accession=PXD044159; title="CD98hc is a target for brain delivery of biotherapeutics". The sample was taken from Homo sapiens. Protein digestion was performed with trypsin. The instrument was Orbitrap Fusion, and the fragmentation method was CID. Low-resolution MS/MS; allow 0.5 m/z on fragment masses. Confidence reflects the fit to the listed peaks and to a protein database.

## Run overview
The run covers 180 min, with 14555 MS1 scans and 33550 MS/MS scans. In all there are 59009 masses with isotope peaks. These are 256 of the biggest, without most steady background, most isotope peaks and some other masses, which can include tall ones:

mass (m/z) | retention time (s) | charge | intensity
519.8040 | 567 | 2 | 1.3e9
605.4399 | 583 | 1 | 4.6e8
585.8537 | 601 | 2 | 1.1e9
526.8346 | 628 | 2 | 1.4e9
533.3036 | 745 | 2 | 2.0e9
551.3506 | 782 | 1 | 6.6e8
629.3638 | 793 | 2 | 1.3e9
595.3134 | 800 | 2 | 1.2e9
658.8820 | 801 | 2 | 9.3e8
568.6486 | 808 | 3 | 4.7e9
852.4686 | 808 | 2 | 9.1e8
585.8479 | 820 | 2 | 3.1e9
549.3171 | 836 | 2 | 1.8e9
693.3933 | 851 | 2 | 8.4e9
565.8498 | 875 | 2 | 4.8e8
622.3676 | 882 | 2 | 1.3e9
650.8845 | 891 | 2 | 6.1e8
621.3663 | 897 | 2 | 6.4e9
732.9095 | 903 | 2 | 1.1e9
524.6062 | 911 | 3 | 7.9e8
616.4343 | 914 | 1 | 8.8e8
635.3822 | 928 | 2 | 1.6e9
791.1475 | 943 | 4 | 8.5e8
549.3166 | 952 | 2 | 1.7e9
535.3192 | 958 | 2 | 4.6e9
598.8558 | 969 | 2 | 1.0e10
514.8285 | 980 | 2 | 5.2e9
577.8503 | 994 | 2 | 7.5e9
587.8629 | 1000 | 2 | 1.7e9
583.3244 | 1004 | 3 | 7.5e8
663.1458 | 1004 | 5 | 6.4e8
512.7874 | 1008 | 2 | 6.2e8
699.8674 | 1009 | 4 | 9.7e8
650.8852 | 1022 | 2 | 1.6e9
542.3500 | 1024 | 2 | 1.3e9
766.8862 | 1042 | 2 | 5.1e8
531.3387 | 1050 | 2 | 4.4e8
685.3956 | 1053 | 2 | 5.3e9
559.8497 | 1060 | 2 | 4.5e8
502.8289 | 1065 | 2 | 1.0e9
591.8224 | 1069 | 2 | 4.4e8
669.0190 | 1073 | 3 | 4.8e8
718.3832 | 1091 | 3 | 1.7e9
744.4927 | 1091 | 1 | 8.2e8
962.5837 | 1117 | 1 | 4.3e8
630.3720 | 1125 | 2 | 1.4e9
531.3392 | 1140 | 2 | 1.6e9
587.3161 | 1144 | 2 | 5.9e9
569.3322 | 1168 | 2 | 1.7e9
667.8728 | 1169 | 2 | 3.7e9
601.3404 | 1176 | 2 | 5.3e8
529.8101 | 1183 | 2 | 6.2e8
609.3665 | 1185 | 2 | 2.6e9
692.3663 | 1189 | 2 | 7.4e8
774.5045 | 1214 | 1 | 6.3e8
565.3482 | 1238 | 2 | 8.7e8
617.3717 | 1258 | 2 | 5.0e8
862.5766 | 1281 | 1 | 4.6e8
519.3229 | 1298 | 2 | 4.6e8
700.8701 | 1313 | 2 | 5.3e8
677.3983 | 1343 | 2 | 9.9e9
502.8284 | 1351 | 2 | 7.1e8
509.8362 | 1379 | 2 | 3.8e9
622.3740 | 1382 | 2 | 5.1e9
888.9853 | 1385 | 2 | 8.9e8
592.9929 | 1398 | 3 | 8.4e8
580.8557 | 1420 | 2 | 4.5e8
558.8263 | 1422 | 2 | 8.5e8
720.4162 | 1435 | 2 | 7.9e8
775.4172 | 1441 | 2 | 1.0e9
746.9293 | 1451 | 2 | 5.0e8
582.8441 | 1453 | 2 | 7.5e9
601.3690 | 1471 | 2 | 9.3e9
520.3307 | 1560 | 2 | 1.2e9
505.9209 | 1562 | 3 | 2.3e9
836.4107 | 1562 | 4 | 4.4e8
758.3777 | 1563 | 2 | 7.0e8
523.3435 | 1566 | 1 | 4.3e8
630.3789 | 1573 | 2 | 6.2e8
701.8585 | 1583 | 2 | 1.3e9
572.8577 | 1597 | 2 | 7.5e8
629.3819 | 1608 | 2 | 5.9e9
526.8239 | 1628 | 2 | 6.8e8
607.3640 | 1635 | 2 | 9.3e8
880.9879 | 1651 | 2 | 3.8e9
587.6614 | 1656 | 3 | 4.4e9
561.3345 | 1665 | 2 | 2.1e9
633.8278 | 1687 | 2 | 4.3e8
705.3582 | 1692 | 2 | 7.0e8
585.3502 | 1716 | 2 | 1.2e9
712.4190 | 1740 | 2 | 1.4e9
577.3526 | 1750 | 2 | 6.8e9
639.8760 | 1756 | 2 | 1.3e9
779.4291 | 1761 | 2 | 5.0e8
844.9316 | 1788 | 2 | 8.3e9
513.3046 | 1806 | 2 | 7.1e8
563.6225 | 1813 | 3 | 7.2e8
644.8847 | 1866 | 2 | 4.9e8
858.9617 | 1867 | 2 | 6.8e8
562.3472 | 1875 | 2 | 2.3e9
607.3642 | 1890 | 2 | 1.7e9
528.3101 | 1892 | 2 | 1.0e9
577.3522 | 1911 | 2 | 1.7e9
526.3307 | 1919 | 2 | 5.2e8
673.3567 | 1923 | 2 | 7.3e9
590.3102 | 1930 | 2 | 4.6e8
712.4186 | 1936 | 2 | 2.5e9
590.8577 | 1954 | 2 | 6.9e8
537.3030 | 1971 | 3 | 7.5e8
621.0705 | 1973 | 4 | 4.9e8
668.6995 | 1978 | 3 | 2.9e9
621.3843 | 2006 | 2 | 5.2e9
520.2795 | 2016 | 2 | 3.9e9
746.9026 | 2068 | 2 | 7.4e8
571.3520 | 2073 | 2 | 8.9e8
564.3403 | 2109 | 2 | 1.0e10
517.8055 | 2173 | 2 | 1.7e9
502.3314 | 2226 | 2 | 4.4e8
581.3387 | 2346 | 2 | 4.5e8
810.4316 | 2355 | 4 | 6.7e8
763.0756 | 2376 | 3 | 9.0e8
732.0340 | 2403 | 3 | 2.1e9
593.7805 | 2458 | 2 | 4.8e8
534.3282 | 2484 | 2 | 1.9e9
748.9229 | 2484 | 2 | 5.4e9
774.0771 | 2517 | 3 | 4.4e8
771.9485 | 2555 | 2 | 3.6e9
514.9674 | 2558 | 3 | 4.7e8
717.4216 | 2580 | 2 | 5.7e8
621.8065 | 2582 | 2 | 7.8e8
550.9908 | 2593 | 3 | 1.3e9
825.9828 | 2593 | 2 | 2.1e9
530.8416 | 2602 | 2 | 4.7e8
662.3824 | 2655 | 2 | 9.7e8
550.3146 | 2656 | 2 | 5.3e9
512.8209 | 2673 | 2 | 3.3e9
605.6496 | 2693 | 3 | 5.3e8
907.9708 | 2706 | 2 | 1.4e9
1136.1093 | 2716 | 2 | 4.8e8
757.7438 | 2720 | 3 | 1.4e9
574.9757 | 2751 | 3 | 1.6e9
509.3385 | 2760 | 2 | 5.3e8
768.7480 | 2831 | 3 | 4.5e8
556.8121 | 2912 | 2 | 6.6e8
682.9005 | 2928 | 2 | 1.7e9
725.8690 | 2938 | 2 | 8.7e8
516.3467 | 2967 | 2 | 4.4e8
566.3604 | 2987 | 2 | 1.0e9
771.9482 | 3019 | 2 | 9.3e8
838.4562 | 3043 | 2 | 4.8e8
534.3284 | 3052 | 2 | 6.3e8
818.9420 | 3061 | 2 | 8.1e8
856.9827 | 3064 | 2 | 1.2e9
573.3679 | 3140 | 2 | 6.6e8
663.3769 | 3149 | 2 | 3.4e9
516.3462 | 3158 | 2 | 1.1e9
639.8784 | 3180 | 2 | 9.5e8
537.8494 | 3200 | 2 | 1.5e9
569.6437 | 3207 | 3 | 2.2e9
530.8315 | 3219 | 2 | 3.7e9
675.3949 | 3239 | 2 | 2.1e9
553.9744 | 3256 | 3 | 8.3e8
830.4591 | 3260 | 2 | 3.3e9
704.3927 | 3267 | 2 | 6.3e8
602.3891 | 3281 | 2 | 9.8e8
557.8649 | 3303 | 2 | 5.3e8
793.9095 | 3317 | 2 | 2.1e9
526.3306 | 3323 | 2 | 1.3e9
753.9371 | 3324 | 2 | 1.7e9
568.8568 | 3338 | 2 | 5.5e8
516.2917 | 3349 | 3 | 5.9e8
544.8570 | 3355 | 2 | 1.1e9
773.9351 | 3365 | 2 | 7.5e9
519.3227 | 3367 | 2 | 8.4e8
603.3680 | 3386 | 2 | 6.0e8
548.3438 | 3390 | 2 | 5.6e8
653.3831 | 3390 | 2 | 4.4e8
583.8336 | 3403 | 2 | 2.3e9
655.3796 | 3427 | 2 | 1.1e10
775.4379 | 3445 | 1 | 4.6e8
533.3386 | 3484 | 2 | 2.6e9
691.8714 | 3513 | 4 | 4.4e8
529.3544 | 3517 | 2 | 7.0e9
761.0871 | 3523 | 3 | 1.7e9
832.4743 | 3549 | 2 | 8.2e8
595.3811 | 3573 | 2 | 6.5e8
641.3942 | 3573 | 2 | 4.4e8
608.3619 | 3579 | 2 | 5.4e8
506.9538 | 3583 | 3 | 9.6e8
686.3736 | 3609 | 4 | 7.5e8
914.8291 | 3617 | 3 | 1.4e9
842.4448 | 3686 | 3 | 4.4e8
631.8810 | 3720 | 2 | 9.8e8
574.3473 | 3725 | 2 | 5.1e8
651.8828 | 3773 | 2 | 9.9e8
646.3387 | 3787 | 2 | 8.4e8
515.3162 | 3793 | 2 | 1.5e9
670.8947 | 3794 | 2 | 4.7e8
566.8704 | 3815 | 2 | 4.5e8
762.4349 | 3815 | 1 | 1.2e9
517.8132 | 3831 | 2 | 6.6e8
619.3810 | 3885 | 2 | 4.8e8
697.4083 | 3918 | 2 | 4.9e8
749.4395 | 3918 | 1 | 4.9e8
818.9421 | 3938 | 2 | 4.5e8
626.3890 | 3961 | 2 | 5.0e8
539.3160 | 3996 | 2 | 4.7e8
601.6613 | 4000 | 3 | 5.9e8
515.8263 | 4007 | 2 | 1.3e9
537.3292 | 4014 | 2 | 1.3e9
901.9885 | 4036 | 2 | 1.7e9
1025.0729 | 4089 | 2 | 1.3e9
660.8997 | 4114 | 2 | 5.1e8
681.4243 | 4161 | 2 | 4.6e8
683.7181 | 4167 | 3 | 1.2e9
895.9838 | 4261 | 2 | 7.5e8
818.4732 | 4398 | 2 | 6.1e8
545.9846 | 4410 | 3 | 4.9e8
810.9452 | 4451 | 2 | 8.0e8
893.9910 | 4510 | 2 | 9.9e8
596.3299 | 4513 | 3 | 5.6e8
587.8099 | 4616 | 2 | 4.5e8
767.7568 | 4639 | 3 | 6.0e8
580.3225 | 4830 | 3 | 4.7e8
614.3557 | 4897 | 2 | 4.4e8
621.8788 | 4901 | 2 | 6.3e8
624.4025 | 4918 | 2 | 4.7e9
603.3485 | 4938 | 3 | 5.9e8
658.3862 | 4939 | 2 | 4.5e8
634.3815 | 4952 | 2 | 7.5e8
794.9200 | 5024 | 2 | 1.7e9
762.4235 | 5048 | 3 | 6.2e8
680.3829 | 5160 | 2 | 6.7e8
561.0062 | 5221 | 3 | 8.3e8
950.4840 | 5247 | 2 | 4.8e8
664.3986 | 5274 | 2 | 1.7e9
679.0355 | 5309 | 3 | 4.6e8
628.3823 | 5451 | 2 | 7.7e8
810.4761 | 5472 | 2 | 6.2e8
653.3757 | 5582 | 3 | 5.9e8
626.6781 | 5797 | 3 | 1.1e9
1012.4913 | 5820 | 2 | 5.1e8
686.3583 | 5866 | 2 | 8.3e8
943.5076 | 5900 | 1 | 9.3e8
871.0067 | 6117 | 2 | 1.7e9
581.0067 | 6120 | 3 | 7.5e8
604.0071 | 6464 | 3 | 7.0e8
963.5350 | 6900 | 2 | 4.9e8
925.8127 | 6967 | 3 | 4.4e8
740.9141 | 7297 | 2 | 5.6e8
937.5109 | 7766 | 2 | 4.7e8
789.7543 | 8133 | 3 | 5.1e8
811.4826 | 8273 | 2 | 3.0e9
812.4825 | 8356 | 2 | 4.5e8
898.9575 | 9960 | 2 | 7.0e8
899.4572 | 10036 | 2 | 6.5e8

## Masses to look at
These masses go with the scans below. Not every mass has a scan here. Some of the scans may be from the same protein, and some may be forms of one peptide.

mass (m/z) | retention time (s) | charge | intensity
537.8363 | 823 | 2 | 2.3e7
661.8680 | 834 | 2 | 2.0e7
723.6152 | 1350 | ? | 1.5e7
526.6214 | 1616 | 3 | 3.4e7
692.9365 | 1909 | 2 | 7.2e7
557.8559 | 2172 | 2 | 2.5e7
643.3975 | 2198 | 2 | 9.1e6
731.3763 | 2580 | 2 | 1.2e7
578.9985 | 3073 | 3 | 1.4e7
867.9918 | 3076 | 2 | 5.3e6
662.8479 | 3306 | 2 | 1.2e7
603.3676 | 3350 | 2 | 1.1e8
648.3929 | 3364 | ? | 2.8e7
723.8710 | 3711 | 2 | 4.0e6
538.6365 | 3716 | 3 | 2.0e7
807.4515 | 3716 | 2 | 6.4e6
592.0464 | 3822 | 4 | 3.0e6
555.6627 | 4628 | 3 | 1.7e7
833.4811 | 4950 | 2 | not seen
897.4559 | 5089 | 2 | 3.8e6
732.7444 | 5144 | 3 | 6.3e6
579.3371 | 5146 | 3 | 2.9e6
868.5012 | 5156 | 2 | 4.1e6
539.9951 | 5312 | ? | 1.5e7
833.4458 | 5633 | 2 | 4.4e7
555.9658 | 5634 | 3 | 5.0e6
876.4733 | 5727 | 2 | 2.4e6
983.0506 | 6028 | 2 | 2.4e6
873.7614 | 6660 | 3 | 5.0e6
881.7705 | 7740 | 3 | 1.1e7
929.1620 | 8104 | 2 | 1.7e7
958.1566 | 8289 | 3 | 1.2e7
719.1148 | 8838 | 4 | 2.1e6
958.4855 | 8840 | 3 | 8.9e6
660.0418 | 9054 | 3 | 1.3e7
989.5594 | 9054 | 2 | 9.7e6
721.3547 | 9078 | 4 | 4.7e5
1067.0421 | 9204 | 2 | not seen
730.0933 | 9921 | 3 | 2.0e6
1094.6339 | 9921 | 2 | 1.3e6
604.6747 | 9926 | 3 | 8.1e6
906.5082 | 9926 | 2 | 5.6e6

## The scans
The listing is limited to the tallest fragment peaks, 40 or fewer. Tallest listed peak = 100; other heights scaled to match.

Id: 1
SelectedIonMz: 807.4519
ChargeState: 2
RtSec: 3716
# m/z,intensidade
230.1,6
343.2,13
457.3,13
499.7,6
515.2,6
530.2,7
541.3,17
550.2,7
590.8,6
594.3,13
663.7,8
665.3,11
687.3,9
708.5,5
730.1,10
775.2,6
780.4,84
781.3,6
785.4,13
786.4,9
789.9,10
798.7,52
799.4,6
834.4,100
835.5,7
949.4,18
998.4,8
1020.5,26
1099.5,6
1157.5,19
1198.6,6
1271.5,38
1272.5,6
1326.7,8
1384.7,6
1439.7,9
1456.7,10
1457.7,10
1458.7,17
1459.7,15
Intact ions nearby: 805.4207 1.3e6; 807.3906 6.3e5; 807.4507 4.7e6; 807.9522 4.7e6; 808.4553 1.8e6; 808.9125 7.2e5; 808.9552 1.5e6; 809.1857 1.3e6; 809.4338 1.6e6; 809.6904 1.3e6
Peak assignments: 834.4: y7 | 780.4: b5 | 798.7: p-H2O²⁺ | 1271.5: y11 | 1020.5: y9 | 1157.5: y10 | 949.4: y8 | 541.3: b8-H2O²⁺ | 457.3: b2 | 594.3: b3 | 343.2: b1 | 665.3: b4 | 687.3: y6 | 1439.7: b11 | 1326.7: b10 | 998.4: b7 | 550.2: b8²⁺ | 835.5: y7 isotope | 1198.6: b9 | 499.7: b7²⁺ | 1272.5: y11 isotope | 781.3: b5 isotope | 590.8: b9-H2O²⁺ | 515.2: y4 | 1099.5: b8
Peptide call: [TMT6plex]-INHADFATVQLR - high

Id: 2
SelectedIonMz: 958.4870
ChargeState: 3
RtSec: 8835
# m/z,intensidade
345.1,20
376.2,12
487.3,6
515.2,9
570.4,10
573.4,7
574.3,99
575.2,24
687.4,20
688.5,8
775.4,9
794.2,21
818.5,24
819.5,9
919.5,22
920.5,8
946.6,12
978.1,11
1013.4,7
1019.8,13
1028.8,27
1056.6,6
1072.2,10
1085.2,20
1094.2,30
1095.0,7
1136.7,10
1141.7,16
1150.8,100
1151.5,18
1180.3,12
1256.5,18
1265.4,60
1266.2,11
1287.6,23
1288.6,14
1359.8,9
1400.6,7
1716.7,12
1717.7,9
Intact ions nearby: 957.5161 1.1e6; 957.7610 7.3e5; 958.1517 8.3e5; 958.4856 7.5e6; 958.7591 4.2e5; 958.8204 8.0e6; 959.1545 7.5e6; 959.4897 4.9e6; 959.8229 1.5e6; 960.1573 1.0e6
Peak assignments: 1150.8: b19²⁺ | 574.3: y3 | 1265.4: y21²⁺ | 1094.2: b18²⁺ | 1028.8: b17²⁺ | 818.5: y5 | 575.2: y3 isotope | 1287.6: b9 | 919.5: y6 | 794.2: y13²⁺ | 345.1: b1 | 1085.2: b18-H2O²⁺ | 687.4: y4 | 1256.5: y21-NH3²⁺ or y21-H2O²⁺ | 1141.7: b19-H2O²⁺ | 1288.6: b9 isotope | 1180.3: y19²⁺ | 1716.7: b14 | 376.2: y1 | 978.1: b16²⁺ | 515.2: b3 | 819.5: y5 isotope | 1717.7: b14 isotope | 775.4: b5 | 920.5: y6 isotope | 688.5: y4 isotope | 1400.6: b10 | 1056.6: y7 | 487.3: a3
Peptide call: [TMT6plex]-N[Deamidated]GLPYFSYDLGSGDTHTMIPTK[TMT6plex] - high

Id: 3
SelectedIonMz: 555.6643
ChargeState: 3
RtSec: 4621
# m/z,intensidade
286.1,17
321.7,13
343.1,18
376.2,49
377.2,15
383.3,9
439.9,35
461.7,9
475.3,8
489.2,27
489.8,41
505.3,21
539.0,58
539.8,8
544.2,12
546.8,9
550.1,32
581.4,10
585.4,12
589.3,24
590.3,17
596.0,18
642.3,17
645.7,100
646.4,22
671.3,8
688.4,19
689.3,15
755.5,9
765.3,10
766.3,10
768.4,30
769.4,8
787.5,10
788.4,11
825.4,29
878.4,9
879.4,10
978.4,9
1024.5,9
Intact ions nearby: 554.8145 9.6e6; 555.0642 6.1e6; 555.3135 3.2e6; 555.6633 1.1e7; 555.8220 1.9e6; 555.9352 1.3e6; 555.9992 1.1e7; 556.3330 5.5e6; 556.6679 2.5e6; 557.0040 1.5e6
Peak assignments: 645.7: b10²⁺ | 539.0: b8²⁺ | 376.2: y1 | 439.9: b6²⁺ | 489.2: b7²⁺ | 589.3: y3 | 646.4: y9²⁺ | 688.4: y4 | 596.0: b9²⁺ | 377.2: y1 isotope | 787.5: y5 | 765.3: b5 | 383.3: b5²⁺ | 878.4: b6 | 671.3: y4-NH3 | 475.3: y2
Peptide call: [TMT6plex]-GSYNNIVVNVK[TMT6plex] - high

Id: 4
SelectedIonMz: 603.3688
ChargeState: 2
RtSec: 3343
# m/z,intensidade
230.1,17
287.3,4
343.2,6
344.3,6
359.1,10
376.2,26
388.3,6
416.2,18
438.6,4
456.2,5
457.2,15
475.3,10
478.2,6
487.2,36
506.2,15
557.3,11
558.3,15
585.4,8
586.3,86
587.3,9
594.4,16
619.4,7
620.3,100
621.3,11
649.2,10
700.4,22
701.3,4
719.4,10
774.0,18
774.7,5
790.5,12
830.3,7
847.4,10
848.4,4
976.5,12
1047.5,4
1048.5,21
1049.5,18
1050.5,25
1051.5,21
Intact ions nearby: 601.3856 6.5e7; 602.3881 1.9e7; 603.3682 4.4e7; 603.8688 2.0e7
Peak assignments: 620.3: y3 | 586.3: b4 | 487.2: b3 | 376.2: y1 | 416.2: b2 | 594.4: p-H2O²⁺ | 506.2: y2-NH3 | 558.3: a4 | 790.5: y5 | 621.3: y3 isotope | 359.1: y1-NH3 | 719.4: y4 | 587.3: b4 isotope | 830.3: b6 | 388.3: a2 | 287.3: b1
Peptide call: [TMT6plex]-GEAVPFK[TMT6plex] - high

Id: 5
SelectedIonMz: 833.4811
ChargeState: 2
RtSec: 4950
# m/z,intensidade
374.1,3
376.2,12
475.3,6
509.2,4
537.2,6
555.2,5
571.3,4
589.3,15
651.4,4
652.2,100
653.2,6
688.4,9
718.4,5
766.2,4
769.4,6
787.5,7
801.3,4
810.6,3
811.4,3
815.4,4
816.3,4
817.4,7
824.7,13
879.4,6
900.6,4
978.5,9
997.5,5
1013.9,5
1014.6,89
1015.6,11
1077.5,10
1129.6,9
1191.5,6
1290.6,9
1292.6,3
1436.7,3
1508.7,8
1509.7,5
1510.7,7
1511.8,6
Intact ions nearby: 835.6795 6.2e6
Compared with scan 3, this peptide measures about 0.98 Da heavier. The peaks in common include that scan's y1, y2, y3, y4 and y5.
Peak assignments: 652.2: b4 | 1014.6: y7 | 589.3: y3 | 824.7: p-H2O²⁺ | 376.2: y1 | 1015.6: y7 isotope | 1077.5: b8 | 1290.6: b10 | 688.4: y4 | 1129.6: y8 | 978.5: b7 | 787.5: y5 | 1191.5: b9 | 879.4: b6 | 475.3: y2 | 769.4: y5-H2O | 653.2: b4 isotope | 537.2: b3 | 997.5: y7-NH3 | 571.3: y3-H2O | 766.2: b5 | 509.2: a3 | 900.6: y6 | 1292.6: y9 | 374.1: b2
Peptide call: [TMT6plex]-GSYN[Deamidated]NIVVNVK[TMT6plex] - medium; or [TMT6plex]-GSYNN[Deamidated]IVVNVK[TMT6plex] - very low

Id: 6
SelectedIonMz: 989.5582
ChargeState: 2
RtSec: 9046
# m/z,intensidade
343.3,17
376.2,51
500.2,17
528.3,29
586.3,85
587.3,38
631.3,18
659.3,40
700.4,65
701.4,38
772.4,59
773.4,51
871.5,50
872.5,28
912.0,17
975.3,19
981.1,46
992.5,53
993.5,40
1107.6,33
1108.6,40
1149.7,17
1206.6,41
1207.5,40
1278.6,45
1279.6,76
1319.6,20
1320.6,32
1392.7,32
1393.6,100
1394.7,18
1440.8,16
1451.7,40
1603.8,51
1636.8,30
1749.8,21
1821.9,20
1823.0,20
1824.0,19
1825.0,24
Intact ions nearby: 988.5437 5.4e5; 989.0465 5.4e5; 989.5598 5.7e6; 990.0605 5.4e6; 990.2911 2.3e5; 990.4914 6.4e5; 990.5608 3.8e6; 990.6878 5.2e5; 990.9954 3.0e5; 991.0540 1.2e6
Peak assignments: 586.3: y3 | 700.4: y4 | 772.4: b5 | 992.5: y6 | 376.2: y1 | 871.5: b6 | 1278.6: b9 | 1206.6: y8 | 659.3: b4 | 993.5: y6 isotope | 587.3: y3 isotope | 701.4: y4 isotope | 1107.6: y7 | 1392.7: b10 | 528.3: b3 | 872.5: b6 isotope | 1319.6: y9 | 631.3: a4 | 1149.7: b8 | 500.2: a3 | 343.3: b1
Peptide call: [TMT6plex]-LGQMIVDYENPLK[TMT6plex] - high

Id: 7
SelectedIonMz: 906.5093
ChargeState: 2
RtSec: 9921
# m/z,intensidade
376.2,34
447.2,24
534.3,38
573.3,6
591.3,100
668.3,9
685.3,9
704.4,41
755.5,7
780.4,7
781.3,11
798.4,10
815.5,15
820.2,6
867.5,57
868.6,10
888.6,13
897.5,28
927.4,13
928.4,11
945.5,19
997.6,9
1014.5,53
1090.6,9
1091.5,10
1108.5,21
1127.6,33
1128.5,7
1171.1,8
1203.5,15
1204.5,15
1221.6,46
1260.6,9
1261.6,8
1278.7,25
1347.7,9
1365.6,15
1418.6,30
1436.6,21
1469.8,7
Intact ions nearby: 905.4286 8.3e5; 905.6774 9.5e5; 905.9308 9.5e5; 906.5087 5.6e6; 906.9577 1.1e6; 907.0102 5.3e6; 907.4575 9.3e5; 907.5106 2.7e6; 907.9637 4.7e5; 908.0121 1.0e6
Peak assignments: 591.3: y4 | 867.5: y6 | 1014.5: y7 | 1221.6: b11 | 704.4: y5 | 534.3: y3 | 376.2: y1 | 1127.6: y8 | 1418.6: b14-H2O | 897.5: p-H2O²⁺ | 1278.7: b12 | 447.2: y2 | 1436.6: b14 | 1108.5: b10 | 945.5: b9 | 1204.5: b11-NH3 | 1365.6: b13 | 1203.5: b11-H2O | 927.4: b9-H2O | 781.3: b8-NH3 | 1091.5: b10-NH3 | 868.6: y6 isotope | 798.4: b8 | 685.3: b7 | 668.3: b7-NH3 | 1090.6: b10-H2O | 997.6: y7-NH3 | 1347.7: b13-H2O | 1260.6: b12-H2O | 780.4: b8-H2O | 1128.5: y8 isotope | 1469.8: y11 | 573.3: y4-H2O | 820.2: y13²⁺
Peptide call: TAVADNLLFYLGSAK[TMT6plex] - high

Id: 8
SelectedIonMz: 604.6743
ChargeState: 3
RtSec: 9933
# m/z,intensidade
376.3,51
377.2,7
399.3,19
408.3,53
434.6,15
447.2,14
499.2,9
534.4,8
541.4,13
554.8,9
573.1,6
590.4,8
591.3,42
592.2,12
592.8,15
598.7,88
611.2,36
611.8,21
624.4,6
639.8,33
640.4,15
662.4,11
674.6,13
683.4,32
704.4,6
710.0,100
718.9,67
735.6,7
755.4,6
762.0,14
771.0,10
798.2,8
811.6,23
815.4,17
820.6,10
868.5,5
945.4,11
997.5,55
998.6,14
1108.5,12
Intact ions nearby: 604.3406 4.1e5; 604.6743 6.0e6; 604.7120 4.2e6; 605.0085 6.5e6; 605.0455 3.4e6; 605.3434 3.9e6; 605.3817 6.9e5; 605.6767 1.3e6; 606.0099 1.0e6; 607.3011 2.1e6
The same neutral mass as scan 7, at another charge and at about the same time. Shared peaks include that scan's b9, b10, y1, y2, y3, y4, y5 and y13²⁺.
Peak assignments: 710.0: b14-H2O²⁺ | 598.7: p-H2O³⁺ | 718.9: b14²⁺ | 376.3: y1 | 591.3: y4 | 611.2: b11²⁺ | 639.8: b12²⁺ | 683.4: b13²⁺ | 811.6: y13-H2O²⁺ | 762.0: y12-H2O²⁺ | 447.2: y2 | 674.6: b13-H2O²⁺ | 1108.5: b10 | 592.2: y4 isotope | 945.4: b9 | 771.0: y12²⁺ | 820.6: y13²⁺ | 554.8: b10²⁺ | 499.2: y7-NH3²⁺ or y7-H2O²⁺ | 534.4: y3 | 377.2: y1 isotope | 735.6: y11²⁺ | 704.4: y5
Peptide call: TAVADNLLFYLGSAK[TMT6plex] - high

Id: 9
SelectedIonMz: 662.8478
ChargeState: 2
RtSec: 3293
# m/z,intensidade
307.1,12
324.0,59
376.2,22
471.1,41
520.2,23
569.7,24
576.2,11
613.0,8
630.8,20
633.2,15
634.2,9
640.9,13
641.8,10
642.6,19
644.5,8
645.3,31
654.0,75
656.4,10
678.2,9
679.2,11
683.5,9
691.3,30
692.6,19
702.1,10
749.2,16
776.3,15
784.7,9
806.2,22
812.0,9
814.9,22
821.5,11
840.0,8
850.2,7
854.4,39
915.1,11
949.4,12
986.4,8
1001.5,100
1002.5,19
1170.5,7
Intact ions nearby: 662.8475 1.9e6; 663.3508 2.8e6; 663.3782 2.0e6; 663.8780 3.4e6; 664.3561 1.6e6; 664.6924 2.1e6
Peak assignments: 1001.5: y6 | 654.0: p-H2O²⁺ | 324.0: b2 | 471.1: b3 | 854.4: y5 | 691.3: y4 | 569.7: y7²⁺ | 376.2: y1 | 1002.5: y6 isotope | 749.2: b5 | 307.1: b2-NH3 | 949.4: b7 | 576.2: y3 | 850.2: b6
Peptide call: WHFYDTVK[TMT6plex] - high

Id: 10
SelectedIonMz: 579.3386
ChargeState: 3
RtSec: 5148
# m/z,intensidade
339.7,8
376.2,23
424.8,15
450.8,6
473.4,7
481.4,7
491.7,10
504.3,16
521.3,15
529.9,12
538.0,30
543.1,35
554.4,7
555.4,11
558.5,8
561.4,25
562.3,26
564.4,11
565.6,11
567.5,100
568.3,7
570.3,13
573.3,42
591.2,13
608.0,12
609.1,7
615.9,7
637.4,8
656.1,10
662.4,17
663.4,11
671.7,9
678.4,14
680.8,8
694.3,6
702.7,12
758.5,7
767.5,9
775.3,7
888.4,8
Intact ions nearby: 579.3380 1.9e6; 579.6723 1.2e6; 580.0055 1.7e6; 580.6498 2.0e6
Peak assignments: 538.0: y8²⁺ | 376.2: y1 | 662.4: b7 | 504.3: y2 | 424.8: y6²⁺ | 678.4: y4 | 591.2: y3 | 529.9: b11²⁺ | 608.0: b13-H2O²⁺ | 564.4: b12-H2O²⁺ | 767.5: y13²⁺ | 339.7: y4²⁺ | 888.4: b9 | 680.8: b14²⁺ | 775.3: b8 | 615.9: y10²⁺ | 481.4: y7²⁺ | 758.5: y13-H2O²⁺ | 473.4: b10²⁺
Peptide call: TTTTTGVLLGISSQK[TMT6plex] - high

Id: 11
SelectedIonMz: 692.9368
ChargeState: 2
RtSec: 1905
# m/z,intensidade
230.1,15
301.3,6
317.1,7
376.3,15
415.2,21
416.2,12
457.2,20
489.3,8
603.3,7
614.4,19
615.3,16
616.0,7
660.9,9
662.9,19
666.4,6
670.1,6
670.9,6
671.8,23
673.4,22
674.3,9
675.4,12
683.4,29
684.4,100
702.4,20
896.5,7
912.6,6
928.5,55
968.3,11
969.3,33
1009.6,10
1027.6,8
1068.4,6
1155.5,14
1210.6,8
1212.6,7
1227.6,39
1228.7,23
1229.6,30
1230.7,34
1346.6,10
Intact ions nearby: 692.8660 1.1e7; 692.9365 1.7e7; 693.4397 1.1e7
Peak assignments: 684.4: p-H2O²⁺ | 928.5: y6 | 683.4: b4 | 457.2: b2 | 702.4: y4 | 376.3: y1 | 1009.6: b7 | 489.3: y2 | 896.5: b6 | 603.3: y3 | 301.3: b1 | 666.4: b4-NH3
Peptide call: [TMT6plex]-ARPEVNLK[TMT6plex] - high

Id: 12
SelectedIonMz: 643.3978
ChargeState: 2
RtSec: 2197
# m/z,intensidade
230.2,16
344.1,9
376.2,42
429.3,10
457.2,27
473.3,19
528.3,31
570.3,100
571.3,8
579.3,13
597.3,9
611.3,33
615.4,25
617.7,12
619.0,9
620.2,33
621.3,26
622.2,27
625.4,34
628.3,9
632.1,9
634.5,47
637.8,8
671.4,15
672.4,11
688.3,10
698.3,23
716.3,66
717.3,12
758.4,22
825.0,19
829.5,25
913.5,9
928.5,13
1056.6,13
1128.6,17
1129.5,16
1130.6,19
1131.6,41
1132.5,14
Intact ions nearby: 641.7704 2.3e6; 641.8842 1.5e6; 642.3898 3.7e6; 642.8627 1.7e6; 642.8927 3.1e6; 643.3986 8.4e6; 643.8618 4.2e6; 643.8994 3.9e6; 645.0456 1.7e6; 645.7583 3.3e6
Peak assignments: 570.3: y3 | 716.3: b6 | 634.5: p-H2O²⁺ | 376.2: y1 | 528.3: b4 | 457.2: b3 | 615.4: b5 | 829.5: y6 | 698.3: b6-H2O | 758.4: y5 | 473.3: y2 | 671.4: y4 | 717.3: b6 isotope | 429.3: a3 | 688.3: a6 | 344.1: b2 | 597.3: b5-H2O | 571.3: y3 isotope
Peptide call: [TMT6plex]-GGLASTPPK[TMT6plex] - high

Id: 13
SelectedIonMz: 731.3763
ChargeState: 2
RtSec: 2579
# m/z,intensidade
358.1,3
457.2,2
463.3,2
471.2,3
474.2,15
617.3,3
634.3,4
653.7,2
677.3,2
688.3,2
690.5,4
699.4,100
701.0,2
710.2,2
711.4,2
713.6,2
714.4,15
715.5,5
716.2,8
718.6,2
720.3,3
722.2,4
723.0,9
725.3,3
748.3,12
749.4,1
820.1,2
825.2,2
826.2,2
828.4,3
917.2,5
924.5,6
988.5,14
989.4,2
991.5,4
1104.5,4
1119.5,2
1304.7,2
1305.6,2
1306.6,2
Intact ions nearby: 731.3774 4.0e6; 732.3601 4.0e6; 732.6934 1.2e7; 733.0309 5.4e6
Peak assignments: 474.2: y5 | 988.5: b6 | 989.4: b6 isotope
Peptide call: [TMT6plex]-LM[Oxidation]FHVDNGAGR - fairly high

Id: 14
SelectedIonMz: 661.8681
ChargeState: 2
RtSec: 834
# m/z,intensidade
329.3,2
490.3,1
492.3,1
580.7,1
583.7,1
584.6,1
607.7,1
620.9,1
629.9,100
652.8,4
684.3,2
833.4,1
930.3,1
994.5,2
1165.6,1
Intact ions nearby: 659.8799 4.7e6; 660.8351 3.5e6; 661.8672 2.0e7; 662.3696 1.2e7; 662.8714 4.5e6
Peak assignments: 652.8: p-H2O²⁺ | 994.5: y7 | 490.3: y3 | 833.4: b5 | 492.3: b2
Peptide call: [TMT6plex]-VYM[Oxidation]GHGGK[TMT6plex] - fairly high

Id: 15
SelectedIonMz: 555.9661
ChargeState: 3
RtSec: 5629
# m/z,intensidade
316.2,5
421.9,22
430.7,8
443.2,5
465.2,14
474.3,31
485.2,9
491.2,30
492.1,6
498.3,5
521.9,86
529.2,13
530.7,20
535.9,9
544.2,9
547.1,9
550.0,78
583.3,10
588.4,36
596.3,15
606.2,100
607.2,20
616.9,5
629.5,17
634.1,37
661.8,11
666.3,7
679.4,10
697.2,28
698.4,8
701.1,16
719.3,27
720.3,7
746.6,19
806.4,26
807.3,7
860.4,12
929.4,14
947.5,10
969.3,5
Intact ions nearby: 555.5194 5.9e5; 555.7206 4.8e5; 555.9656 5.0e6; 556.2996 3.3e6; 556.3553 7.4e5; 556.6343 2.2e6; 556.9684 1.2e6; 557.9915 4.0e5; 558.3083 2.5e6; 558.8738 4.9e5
Peak assignments: 606.2: y5 | 521.9: b8-H2O²⁺ | 550.0: p-H2O³⁺ | 634.1: y11²⁺ | 588.4: b9²⁺ | 474.3: b7²⁺ | 491.2: y4 | 719.3: y6 | 806.4: y7 | 421.9: b6-H2O²⁺ | 607.2: y5 isotope | 530.7: b8²⁺ | 746.6: b12²⁺ | 596.3: b4 | 465.2: b7-H2O²⁺ | 860.4: b6 | 679.4: b5-H2O | 947.5: b7 | 535.9: y9²⁺ | 485.2: y8²⁺ | 430.7: b6²⁺ | 807.3: y7 isotope | 720.3: y6 isotope | 492.1: y4 isotope | 616.9: b10²⁺ | 969.3: y8
Peptide call: [TMT6plex]-IGPVTYSIDGC[Carbamidomethyl]VR - high

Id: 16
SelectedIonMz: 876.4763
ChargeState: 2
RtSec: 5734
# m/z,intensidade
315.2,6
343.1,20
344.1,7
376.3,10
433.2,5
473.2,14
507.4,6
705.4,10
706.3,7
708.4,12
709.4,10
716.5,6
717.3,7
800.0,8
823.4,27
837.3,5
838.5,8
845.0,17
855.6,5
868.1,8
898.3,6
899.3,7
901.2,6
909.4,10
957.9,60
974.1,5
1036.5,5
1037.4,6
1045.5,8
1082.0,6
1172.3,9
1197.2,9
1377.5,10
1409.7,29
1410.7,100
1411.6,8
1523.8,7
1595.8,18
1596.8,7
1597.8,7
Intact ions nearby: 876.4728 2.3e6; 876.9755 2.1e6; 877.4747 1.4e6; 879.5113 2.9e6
Peak assignments: 1409.7: y10 | 343.1: b1 | 708.4: y4 | 705.4: y10²⁺ | 376.3: y1 | 898.3: b6-NH3 | 716.5: b4 | 315.2: a1 | 507.4: y2 | 1036.5: y7 | 837.3: y5
Peptide call: [TMT6plex]-LPFEQAESNMK[TMT6plex] - high

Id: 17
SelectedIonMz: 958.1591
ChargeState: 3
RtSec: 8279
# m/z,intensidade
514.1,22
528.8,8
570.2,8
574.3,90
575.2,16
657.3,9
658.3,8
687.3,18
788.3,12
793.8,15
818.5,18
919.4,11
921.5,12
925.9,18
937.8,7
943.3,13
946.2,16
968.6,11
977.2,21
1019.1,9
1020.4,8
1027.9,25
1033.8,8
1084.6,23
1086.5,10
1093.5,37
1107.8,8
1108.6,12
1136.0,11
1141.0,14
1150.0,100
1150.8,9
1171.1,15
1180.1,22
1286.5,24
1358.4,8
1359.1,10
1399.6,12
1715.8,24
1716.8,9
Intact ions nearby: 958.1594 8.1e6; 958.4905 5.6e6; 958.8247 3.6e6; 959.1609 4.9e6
Relative to scan 2, this peptide measures about 0.98 Da lighter. Shared peaks include that scan's y3, y4, y5, y6, y13²⁺ and y19²⁺.
Peak assignments: 1150.0: b19²⁺ | 574.3: y3 | 1093.5: b18²⁺ | 1027.9: b17²⁺ | 1286.5: b9 | 1715.8: b14 | 1084.6: b18-H2O²⁺ | 1180.1: y19²⁺ | 514.1: b3 | 977.2: b16²⁺ | 818.5: y5 | 687.3: y4 | 575.2: y3 isotope | 793.8: y13²⁺ | 1171.1: y19-H2O²⁺ | 1141.0: b19-H2O²⁺ | 1399.6: b10 | 921.5: b6 | 919.4: y6 | 968.6: b16-H2O²⁺ | 1716.8: b14 isotope | 1019.1: b17-H2O²⁺ | 528.8: y7²⁺ | 570.2: y8-H2O²⁺
Peptide call: [TMT6plex]-NGLPYFSYDLGSGDTHTMIPTK[TMT6plex] - high

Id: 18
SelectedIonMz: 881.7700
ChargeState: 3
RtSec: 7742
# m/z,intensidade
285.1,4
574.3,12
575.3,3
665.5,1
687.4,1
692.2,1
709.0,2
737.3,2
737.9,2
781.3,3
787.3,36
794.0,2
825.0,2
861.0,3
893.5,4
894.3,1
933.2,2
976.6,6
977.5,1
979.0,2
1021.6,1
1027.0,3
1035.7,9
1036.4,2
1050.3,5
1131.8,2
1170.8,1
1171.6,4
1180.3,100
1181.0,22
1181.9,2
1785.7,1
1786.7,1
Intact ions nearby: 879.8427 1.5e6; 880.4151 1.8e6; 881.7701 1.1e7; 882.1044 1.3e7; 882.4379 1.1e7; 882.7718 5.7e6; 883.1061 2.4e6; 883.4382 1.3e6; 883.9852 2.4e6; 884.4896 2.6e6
Against scan 17, the neutral mass is about 229.17 Da lighter. The peaks in common include scan 17's y3, y4 and y19²⁺. Moved by the same mass, divided by the ion's charge: scan 17's b3 to 285.1, b18²⁺ to 979.0, b19²⁺ to 1035.7.
Peak assignments: 1180.3: y19²⁺ | 787.3: y19³⁺ | 574.3: y3 | 1035.7: b19²⁺ | 976.6: y16²⁺ | 1050.3: y17²⁺ | 285.1: b3 | 575.3: y3 isotope | 737.3: y12²⁺ | 979.0: b18²⁺ | 933.2: y15²⁺ | 687.4: y4
Peptide call: NGLPYFSYDLGSGDTHTMIPTK[TMT6plex] - high

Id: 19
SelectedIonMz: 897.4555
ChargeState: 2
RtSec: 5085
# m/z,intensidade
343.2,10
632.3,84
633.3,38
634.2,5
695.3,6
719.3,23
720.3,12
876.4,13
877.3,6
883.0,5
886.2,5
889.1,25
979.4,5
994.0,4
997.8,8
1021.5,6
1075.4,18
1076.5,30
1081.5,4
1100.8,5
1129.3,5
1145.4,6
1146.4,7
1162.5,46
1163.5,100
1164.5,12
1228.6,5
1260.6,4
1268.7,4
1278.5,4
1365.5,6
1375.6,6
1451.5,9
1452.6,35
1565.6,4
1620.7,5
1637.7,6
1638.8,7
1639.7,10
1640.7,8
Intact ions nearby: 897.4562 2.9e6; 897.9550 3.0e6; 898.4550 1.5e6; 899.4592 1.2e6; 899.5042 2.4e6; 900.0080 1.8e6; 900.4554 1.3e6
Peak assignments: 632.3: b4 | 1162.5: y10 | 633.3: b4 isotope | 889.1: p-NH3²⁺ | 719.3: b5 | 1075.4: y9 | 720.3: b5 isotope | 343.2: b1 | 1451.5: y13 | 695.3: y5 | 1145.4: y10-NH3 | 1081.5: b9-H2O | 1260.6: y11-NH3
Peptide call: [TMT6plex]-ISSDSPPSVQFMNR - fairly high

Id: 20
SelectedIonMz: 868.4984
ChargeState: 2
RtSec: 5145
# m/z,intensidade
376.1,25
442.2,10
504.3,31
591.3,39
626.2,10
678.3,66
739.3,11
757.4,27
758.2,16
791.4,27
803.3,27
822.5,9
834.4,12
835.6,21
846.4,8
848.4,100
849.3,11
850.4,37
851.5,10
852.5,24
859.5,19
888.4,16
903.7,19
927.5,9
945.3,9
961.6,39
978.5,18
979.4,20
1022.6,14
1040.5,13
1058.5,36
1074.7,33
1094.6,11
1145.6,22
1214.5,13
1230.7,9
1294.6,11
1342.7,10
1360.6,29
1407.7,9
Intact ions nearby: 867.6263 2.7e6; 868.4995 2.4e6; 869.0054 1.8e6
The same neutral mass as scan 10, at another charge and at about the same time. Shared peaks include that scan's b9, y1, y2, y3 and y4.
Peak assignments: 848.4: y6 | 678.3: y4 | 591.3: y3 | 961.6: y7 | 1058.5: b11 | 1074.7: y8 | 504.3: y2 | 1360.6: b14 | 757.4: b8-H2O | 791.4: y5 | 376.1: y1 | 1145.6: b12 | 859.5: p-H2O²⁺ | 888.4: b9 | 758.2: b8-H2O isotope | 1214.5: b13-H2O | 1040.5: b11-H2O | 849.3: y6 isotope | 1342.7: b14-H2O | 1230.7: y10 | 927.5: b10-H2O
Peptide call: TTTTTGVLLGISSQK[TMT6plex] - fairly high

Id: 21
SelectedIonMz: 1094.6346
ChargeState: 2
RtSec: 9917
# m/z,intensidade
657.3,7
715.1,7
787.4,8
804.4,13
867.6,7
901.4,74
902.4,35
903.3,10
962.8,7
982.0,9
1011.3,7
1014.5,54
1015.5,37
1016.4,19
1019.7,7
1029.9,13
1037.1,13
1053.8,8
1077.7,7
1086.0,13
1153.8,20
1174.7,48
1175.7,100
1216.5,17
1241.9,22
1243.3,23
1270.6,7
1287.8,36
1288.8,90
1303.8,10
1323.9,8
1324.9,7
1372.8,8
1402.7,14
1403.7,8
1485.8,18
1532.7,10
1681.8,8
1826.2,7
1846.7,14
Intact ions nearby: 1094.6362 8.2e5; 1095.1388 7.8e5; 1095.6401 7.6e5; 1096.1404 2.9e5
Peak assignments: 901.4: b6 | 1014.5: b7 | 1174.7: y8 | 1015.5: b7 isotope | 1287.8: y9 | 902.4: b6 isotope | 1402.7: y10 | 1303.8: b10-H2O | 1681.8: b13-NH3 | 1403.7: y10 isotope | 1077.7: y7 | 1270.6: y9-NH3 | 657.3: b4 | 867.6: y5
Peptide call: [TMT6plex]-ISNIEDLPPLYTLNK[TMT6plex] - fairly high

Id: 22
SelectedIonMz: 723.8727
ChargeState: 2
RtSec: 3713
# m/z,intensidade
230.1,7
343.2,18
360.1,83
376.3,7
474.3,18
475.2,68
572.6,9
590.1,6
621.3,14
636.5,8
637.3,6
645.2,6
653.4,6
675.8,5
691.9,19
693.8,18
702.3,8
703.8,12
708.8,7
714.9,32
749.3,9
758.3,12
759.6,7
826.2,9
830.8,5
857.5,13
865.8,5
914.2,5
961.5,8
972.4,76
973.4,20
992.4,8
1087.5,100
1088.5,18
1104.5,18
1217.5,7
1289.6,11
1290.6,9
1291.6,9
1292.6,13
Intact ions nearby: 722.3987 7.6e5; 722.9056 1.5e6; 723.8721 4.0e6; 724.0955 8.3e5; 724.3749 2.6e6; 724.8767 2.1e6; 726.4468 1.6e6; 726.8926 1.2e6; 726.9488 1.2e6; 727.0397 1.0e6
Peak assignments: 1087.5: b7 | 360.1: y4 | 972.4: b6 | 475.2: y5 | 714.9: p-H2O²⁺ | 973.4: y9 | 474.3: b2 | 1104.5: y10 | 343.2: b1 | 1088.5: b7 isotope | 621.3: b3 | 857.5: b5 | 758.3: b4 | 826.2: y8 | 572.6: b8²⁺ | 590.1: y6
Peptide call: [TMT6plex]-LMFHVDN[Deamidated]GAGR - high

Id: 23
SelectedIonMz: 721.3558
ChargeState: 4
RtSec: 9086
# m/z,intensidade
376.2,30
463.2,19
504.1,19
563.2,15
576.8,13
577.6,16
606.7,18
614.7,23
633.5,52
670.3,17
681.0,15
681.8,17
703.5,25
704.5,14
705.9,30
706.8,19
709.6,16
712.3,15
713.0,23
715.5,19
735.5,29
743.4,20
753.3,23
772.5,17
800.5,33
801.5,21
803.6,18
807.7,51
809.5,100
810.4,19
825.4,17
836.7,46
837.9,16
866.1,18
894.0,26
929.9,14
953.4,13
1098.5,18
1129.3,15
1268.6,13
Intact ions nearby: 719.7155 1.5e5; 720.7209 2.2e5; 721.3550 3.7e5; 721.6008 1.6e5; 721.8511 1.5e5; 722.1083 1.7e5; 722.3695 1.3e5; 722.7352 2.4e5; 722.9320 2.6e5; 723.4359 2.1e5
Peak assignments: 809.5: y11²⁺ | 633.5: b12²⁺ | 807.7: b21³⁺ | 836.7: b15²⁺ or b22³⁺ | 800.5: y11-H2O²⁺ or y19-H2O³⁺ | 376.2: y1 | 753.3: b20³⁺ | 463.2: y2 | 715.5: b19³⁺ | 866.1: y12²⁺ | 681.8: y15³⁺ | 772.5: b14²⁺ | 670.3: y9²⁺ | 563.2: b5-H2O | 1129.3: b20²⁺ | 929.9: y13²⁺ | 576.8: b11²⁺ | 953.4: b9
Peptide call: SQHLDSDGLAQIFMQYGDHLYSK[TMT6plex] - high

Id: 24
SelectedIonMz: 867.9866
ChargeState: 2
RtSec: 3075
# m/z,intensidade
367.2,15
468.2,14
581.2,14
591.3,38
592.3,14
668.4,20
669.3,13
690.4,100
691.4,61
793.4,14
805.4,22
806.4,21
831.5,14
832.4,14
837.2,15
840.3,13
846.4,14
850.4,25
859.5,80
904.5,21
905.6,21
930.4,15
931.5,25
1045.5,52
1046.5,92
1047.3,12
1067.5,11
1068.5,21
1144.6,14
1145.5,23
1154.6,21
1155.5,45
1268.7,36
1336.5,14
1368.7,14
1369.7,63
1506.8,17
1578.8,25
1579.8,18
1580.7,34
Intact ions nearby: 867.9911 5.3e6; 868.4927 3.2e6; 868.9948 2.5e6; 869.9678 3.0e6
Peak assignments: 690.4: y5 | 859.5: p-H2O²⁺ | 1045.5: b7 | 591.3: y4 | 805.4: y6 | 904.5: y7 | 1154.6: y9 | 668.4: b4 | 367.2: b1 | 930.4: b6 | 1144.6: b8 | 592.3: y4 isotope | 1368.7: y11 | 468.2: b2 | 581.2: b3 | 831.5: b5 | 1067.5: y8
Peptide call: [TMT6plex]-HTLSYVDVGTGK[TMT6plex] - fairly high

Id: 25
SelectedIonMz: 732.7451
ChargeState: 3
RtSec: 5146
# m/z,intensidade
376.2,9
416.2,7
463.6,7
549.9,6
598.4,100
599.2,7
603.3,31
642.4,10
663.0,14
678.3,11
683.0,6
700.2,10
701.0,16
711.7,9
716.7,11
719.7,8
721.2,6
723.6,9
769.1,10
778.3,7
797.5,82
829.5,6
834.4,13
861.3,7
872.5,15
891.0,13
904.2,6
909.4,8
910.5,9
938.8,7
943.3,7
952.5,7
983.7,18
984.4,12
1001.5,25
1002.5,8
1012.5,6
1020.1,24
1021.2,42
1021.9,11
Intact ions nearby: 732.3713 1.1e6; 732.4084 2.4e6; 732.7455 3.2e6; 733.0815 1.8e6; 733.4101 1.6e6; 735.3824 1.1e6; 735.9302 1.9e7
Peak assignments: 598.4: b8²⁺ | 797.5: b12²⁺ | 603.3: y3 | 1001.5: y7 | 872.5: y6 | 663.0: b9²⁺ | 891.0: y14²⁺ | 834.4: y13²⁺ | 642.4: b3 | 376.2: y1 | 909.4: b5-NH3 | 1002.5: y7 isotope | 861.3: b13²⁺ | 463.6: b5²⁺ | 416.2: b1
Peptide call: [TMT6plex]-WLLQRPGDEGPDQVK[TMT6plex] - high

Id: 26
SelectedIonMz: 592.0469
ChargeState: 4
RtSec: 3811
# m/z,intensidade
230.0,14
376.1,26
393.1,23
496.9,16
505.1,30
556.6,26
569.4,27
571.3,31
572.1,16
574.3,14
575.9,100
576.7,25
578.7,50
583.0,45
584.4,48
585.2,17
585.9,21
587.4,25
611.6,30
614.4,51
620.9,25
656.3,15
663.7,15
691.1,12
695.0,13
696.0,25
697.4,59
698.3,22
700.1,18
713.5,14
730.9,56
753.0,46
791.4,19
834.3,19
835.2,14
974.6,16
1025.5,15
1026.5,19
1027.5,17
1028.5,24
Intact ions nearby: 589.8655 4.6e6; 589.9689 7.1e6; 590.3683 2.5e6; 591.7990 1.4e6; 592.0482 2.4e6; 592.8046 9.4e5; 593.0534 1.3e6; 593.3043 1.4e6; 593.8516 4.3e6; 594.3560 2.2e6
Peak assignments: 697.4: b5 | 730.9: b18³⁺ | 614.4: y11²⁺ | 578.7: y10²⁺ | 584.4: b4 | 753.0: y13²⁺ | 505.1: y5 | 587.4: p-H2O⁴⁺ | 696.0: y12²⁺ | 620.9: b14³⁺ | 698.3: b5 isotope | 834.3: y14²⁺ | 585.2: b4 isotope | 974.6: b7
Peptide call: [TMT6plex]-AIIGLYNYAHEM[Oxidation]THGASDR isolated at M+1 - high

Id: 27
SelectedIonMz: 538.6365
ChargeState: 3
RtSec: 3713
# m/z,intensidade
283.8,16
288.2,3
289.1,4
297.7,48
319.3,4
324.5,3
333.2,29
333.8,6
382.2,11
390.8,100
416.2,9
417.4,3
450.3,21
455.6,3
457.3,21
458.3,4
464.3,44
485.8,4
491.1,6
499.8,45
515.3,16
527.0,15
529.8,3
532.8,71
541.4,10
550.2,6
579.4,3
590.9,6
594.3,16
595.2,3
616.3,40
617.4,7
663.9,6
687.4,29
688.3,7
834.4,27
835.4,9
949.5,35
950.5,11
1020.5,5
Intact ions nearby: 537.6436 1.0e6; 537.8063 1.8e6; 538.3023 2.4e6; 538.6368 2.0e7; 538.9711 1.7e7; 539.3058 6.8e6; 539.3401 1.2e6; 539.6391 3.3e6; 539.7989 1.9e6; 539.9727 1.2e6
Same neutral mass as scan 1, in a different charge state and at about the same time. Shared peaks include that scan's b3, b7²⁺, b8²⁺, y4, y6, y7, y8 and y9.
Peak assignments: 390.8: b5²⁺ | 532.8: p-H2O³⁺ | 297.7: b3²⁺ | 499.8: b7²⁺ | 464.3: b6²⁺ | 616.3: y5 | 949.5: y8 | 333.2: b4²⁺ | 687.4: y6 | 834.4: y7 | 457.3: b2 | 594.3: b3 | 515.3: y4 | 950.5: y8 isotope | 541.4: b8-H2O²⁺ | 416.2: y3 | 835.4: y7 isotope | 617.4: y5 isotope | 688.3: y6 isotope | 590.9: b9-H2O²⁺ | 663.9: b10²⁺ | 550.2: b8²⁺ | 1020.5: y9 | 458.3: b2 isotope | 417.4: y3 isotope | 288.2: y2 | 579.4: y10²⁺ | 595.2: b3 isotope
Peptide call: [TMT6plex]-INHADFATVQLR - high

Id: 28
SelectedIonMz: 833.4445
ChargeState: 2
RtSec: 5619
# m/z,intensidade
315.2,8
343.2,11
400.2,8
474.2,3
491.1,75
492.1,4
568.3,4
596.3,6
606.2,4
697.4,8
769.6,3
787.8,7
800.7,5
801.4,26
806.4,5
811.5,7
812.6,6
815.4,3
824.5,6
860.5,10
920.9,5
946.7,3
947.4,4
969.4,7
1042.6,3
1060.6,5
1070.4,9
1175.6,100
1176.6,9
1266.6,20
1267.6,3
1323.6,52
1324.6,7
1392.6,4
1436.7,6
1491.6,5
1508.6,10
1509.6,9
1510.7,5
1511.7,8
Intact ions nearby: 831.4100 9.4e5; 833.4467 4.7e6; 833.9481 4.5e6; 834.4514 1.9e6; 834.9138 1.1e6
The same neutral mass as scan 15, at another charge and at about the same time. The peaks in common include that scan's b4, b6, b7, y4, y5, y7 and y8.
Peak assignments: 1175.6: b9 | 491.1: y4 | 1323.6: y12 | 1266.6: y11 | 343.2: b1 | 860.5: b6 | 1176.6: b9 isotope | 1070.4: y9 | 400.2: b2 | 697.4: b5 | 315.2: a1 | 1324.6: y12 isotope | 969.4: y8 | 824.5: p-H2O²⁺ | 596.3: b4 | 806.4: y7 | 1491.6: b12 | 1060.6: b8 | 1392.6: b11 | 606.2: y5 | 492.1: y4 isotope | 947.4: b7 | 568.3: a4 | 1042.6: b8-H2O | 474.2: y4-NH3 | 1267.6: y11 isotope
Peptide call: [TMT6plex]-IGPVTYSIDGC[Carbamidomethyl]VR - high

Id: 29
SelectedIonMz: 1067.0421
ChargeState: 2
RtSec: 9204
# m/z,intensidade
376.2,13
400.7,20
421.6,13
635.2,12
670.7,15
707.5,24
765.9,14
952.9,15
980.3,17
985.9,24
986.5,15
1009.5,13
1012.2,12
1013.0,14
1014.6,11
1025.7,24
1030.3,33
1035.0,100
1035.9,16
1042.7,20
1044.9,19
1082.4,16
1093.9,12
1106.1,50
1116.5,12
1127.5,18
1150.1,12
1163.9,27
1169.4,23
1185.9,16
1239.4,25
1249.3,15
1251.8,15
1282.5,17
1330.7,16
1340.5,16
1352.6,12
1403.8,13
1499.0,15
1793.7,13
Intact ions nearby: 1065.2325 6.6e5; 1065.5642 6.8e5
Peak assignments: 707.5: y4 | 1082.4: y7 | 376.2: y1
Peptide call: [TMT6plex]-SLSLC[Carbamidomethyl]NM[Oxidation]FLDEMAK[TMT6plex] - low

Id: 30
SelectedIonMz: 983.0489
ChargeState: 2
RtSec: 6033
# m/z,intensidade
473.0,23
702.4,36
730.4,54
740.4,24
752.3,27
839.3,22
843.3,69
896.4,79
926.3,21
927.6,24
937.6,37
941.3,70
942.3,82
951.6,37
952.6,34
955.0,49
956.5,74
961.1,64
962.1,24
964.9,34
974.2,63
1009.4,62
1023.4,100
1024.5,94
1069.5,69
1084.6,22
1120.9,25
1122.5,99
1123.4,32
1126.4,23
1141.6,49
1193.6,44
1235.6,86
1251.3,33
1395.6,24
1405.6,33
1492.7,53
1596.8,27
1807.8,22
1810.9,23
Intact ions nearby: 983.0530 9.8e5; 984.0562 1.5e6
Peak assignments: 1122.5: y12 | 1235.6: y13 | 896.4: y10 | 956.5: b7 | 1069.5: b8 | 843.3: b6 | 974.2: p-H2O²⁺ | 1009.4: y11 | 730.4: b5 | 1492.7: y16 | 1405.6: y15 | 1123.4: y12 isotope | 752.3: y8 | 1596.8: b15 | 473.0: b2 | 1126.4: b9 | 839.3: y9
Peptide call: [TMT6plex]-NESGIILLGSGGTPAPPR - high

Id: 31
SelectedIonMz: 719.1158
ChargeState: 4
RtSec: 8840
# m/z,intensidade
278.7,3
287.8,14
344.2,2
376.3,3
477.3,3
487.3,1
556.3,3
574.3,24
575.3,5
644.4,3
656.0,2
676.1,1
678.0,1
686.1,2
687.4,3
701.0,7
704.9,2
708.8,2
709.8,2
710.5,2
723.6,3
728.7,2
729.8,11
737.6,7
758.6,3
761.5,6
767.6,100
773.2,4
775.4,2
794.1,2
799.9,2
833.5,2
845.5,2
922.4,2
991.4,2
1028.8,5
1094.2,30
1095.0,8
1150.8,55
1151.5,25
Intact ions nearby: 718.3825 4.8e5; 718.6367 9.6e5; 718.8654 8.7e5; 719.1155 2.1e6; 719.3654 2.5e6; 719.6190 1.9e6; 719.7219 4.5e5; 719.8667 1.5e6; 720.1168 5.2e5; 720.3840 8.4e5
Same neutral mass as scan 2, at another charge and at about the same time. Recurring here: scan 2's b5, b18²⁺, b19²⁺, y1, y3 and y4.
Peak assignments: 1150.8: b19²⁺ | 1094.2: b18²⁺ | 574.3: y3 | 287.8: y3²⁺ | 729.8: b11²⁺ | 737.6: y12²⁺ | 575.3: y3 isotope | 773.2: b12²⁺ | 556.3: y3-H2O | 376.3: y1 | 687.4: y4 | 477.3: y2 | 775.4: b5 | 922.4: b6
Peptide call: [TMT6plex]-N[Deamidated]GLPYFSYDLGSGDTHTMIPTK[TMT6plex] - fairly high

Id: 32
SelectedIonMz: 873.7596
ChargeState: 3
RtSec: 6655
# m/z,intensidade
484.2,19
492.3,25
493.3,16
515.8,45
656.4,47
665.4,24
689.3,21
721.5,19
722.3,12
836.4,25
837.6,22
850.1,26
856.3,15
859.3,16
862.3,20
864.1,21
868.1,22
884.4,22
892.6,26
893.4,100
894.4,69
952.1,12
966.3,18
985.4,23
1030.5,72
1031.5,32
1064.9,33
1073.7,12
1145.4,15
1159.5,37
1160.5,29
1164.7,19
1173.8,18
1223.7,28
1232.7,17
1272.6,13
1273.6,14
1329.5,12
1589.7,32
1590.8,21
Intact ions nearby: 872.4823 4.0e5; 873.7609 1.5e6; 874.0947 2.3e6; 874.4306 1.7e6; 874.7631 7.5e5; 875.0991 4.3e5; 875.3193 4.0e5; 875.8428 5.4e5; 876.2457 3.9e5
Peak assignments: 893.4: y8 | 1030.5: y9 | 894.4: y8 isotope | 515.8: y9²⁺ | 1159.5: y10 | 1064.9: y19²⁺ | 1589.7: b12 | 1031.5: y9 isotope | 1160.5: y10 isotope | 892.6: b14²⁺ | 836.4: y7 | 492.3: b2 or y13³⁺ | 665.4: b10-H2O²⁺ | 985.4: b7 | 884.4: b6 | 1590.8: b12 isotope | 864.1: b13²⁺ | 689.3: y6 | 1164.7: b19-H2O²⁺ | 966.3: b15²⁺ | 1173.8: b19²⁺ | 1145.4: b8 | 1272.6: y11 | 1073.7: b17²⁺
Peptide call: [TMT6plex]-FDAGTYTC[Carbamidomethyl]TTLEHGFSQTVVR - high

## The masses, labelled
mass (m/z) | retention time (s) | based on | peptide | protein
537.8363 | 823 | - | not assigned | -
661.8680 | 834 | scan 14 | [TMT6plex]-VYM[Oxidation]GHGGK[TMT6plex] | CNDP2
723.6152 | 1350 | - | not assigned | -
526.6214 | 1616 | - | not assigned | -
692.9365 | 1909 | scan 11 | [TMT6plex]-ARPEVNLK[TMT6plex] | LAMA2
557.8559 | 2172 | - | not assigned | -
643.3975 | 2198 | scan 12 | [TMT6plex]-GGLASTPPK[TMT6plex] | SEMA3G
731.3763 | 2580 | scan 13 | [TMT6plex]-LM[Oxidation]FHVDNGAGR | LAMA2
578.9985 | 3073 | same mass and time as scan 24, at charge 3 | [TMT6plex]-HTLSYVDVGTGK[TMT6plex] | SDHA
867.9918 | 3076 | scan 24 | [TMT6plex]-HTLSYVDVGTGK[TMT6plex] | SDHA
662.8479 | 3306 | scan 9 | WHFYDTVK[TMT6plex] | SDHA
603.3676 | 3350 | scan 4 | [TMT6plex]-GEAVPFK[TMT6plex] | ATP2B4
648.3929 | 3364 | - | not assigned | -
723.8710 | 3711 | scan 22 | [TMT6plex]-LMFHVDN[Deamidated]GAGR | LAMA2
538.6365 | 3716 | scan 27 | [TMT6plex]-INHADFATVQLR | LAMA2
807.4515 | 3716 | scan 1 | [TMT6plex]-INHADFATVQLR | LAMA2
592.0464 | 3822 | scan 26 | [TMT6plex]-AIIGLYNYAHEM[Oxidation]THGASDR isolated at M+1 | NCKAP1
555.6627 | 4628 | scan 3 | [TMT6plex]-GSYNNIVVNVK[TMT6plex] | LAMA2
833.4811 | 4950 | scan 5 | [TMT6plex]-GSYN[Deamidated]NIVVNVK[TMT6plex] (site uncertain) | LAMA2
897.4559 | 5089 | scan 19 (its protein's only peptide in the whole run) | [TMT6plex]-ISSDSPPSVQFMNR | CXCL16 (rests on one peptide)
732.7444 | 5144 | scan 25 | [TMT6plex]-WLLQRPGDEGPDQVK[TMT6plex] | SEMA3G
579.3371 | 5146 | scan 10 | TTTTTGVLLGISSQK[TMT6plex] | LAMA2
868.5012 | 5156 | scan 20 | TTTTTGVLLGISSQK[TMT6plex] | LAMA2
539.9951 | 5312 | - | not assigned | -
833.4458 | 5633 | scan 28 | [TMT6plex]-IGPVTYSIDGC[Carbamidomethyl]VR | LAMA2
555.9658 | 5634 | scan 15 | [TMT6plex]-IGPVTYSIDGC[Carbamidomethyl]VR | LAMA2
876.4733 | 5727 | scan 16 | [TMT6plex]-LPFEQAESNMK[TMT6plex] | VPS11
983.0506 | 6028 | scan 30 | [TMT6plex]-NESGIILLGSGGTPAPPR | LAMA2
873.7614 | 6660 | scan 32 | [TMT6plex]-FDAGTYTC[Carbamidomethyl]TTLEHGFSQTVVR | SEMA3G
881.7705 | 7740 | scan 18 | NGLPYFSYDLGSGDTHTMIPTK[TMT6plex] | LAMA2
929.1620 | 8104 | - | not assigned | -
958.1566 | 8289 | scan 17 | [TMT6plex]-NGLPYFSYDLGSGDTHTMIPTK[TMT6plex] | LAMA2
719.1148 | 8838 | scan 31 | [TMT6plex]-N[Deamidated]GLPYFSYDLGSGDTHTMIPTK[TMT6plex] | LAMA2
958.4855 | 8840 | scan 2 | [TMT6plex]-N[Deamidated]GLPYFSYDLGSGDTHTMIPTK[TMT6plex] | LAMA2
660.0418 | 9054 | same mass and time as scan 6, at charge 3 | [TMT6plex]-LGQMIVDYENPLK[TMT6plex] | NCKAP1
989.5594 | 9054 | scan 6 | [TMT6plex]-LGQMIVDYENPLK[TMT6plex] | NCKAP1
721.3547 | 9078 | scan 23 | SQHLDSDGLAQIFMQYGDHLYSK[TMT6plex] | VPS11
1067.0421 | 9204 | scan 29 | [TMT6plex]-SLSLC[Carbamidomethyl]NM[Oxidation]FLDEMAK[TMT6plex] (uncertain) | NCKAP1, if the peptide is right
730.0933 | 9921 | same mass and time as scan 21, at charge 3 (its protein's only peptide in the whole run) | [TMT6plex]-ISNIEDLPPLYTLNK[TMT6plex] | ADARB1 (rests on one peptide)
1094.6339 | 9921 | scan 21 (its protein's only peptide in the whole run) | [TMT6plex]-ISNIEDLPPLYTLNK[TMT6plex] | ADARB1 (rests on one peptide)
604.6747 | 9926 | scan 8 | TAVADNLLFYLGSAK[TMT6plex] | LAMA2
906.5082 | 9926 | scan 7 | TAVADNLLFYLGSAK[TMT6plex] | LAMA2

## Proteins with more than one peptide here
- Scans 1, 2, 3, 5, 7, 8, 10, 11, 13, 15, 17, 18, 20, 22, 27, 28, 30 and 31: 9 peptides of Laminin subunit alpha-2 (LAMA2, P24043). These scans cover residues 2165-2190, 2483-2490, 2558-2575, 2808-2841, 2899-2911, 2970-2984 and 2997-3007 of its 3122 residues.
- Scans 6 and 26: 2 peptides of Nck-associated protein 1 (NCKAP1, Q9Y2A7). These scans cover residues 155-173 and 178-190 of its 1128 residues. Scan 29 may belong here too.
- Scans 9 and 24: 2 peptides of Succinate dehydrogenase [ubiquinone] flavoprotein subunit, mitochondrial (SDHA, P31040). These scans cover residues 121-128 and 625-636 of its 664 residues.
- Scans 12, 25 and 32: 3 peptides of Semaphorin-3G (SEMA3G, Q9NS98). These scans cover residues 614-628, 648-668 and 696-704 of its 782 residues.
- Scans 16 and 23: 2 peptides of Vacuolar protein sorting-associated protein 11 homolog (VPS11, Q9H270). These scans cover residues 379-401 and 536-546 of its 941 residues.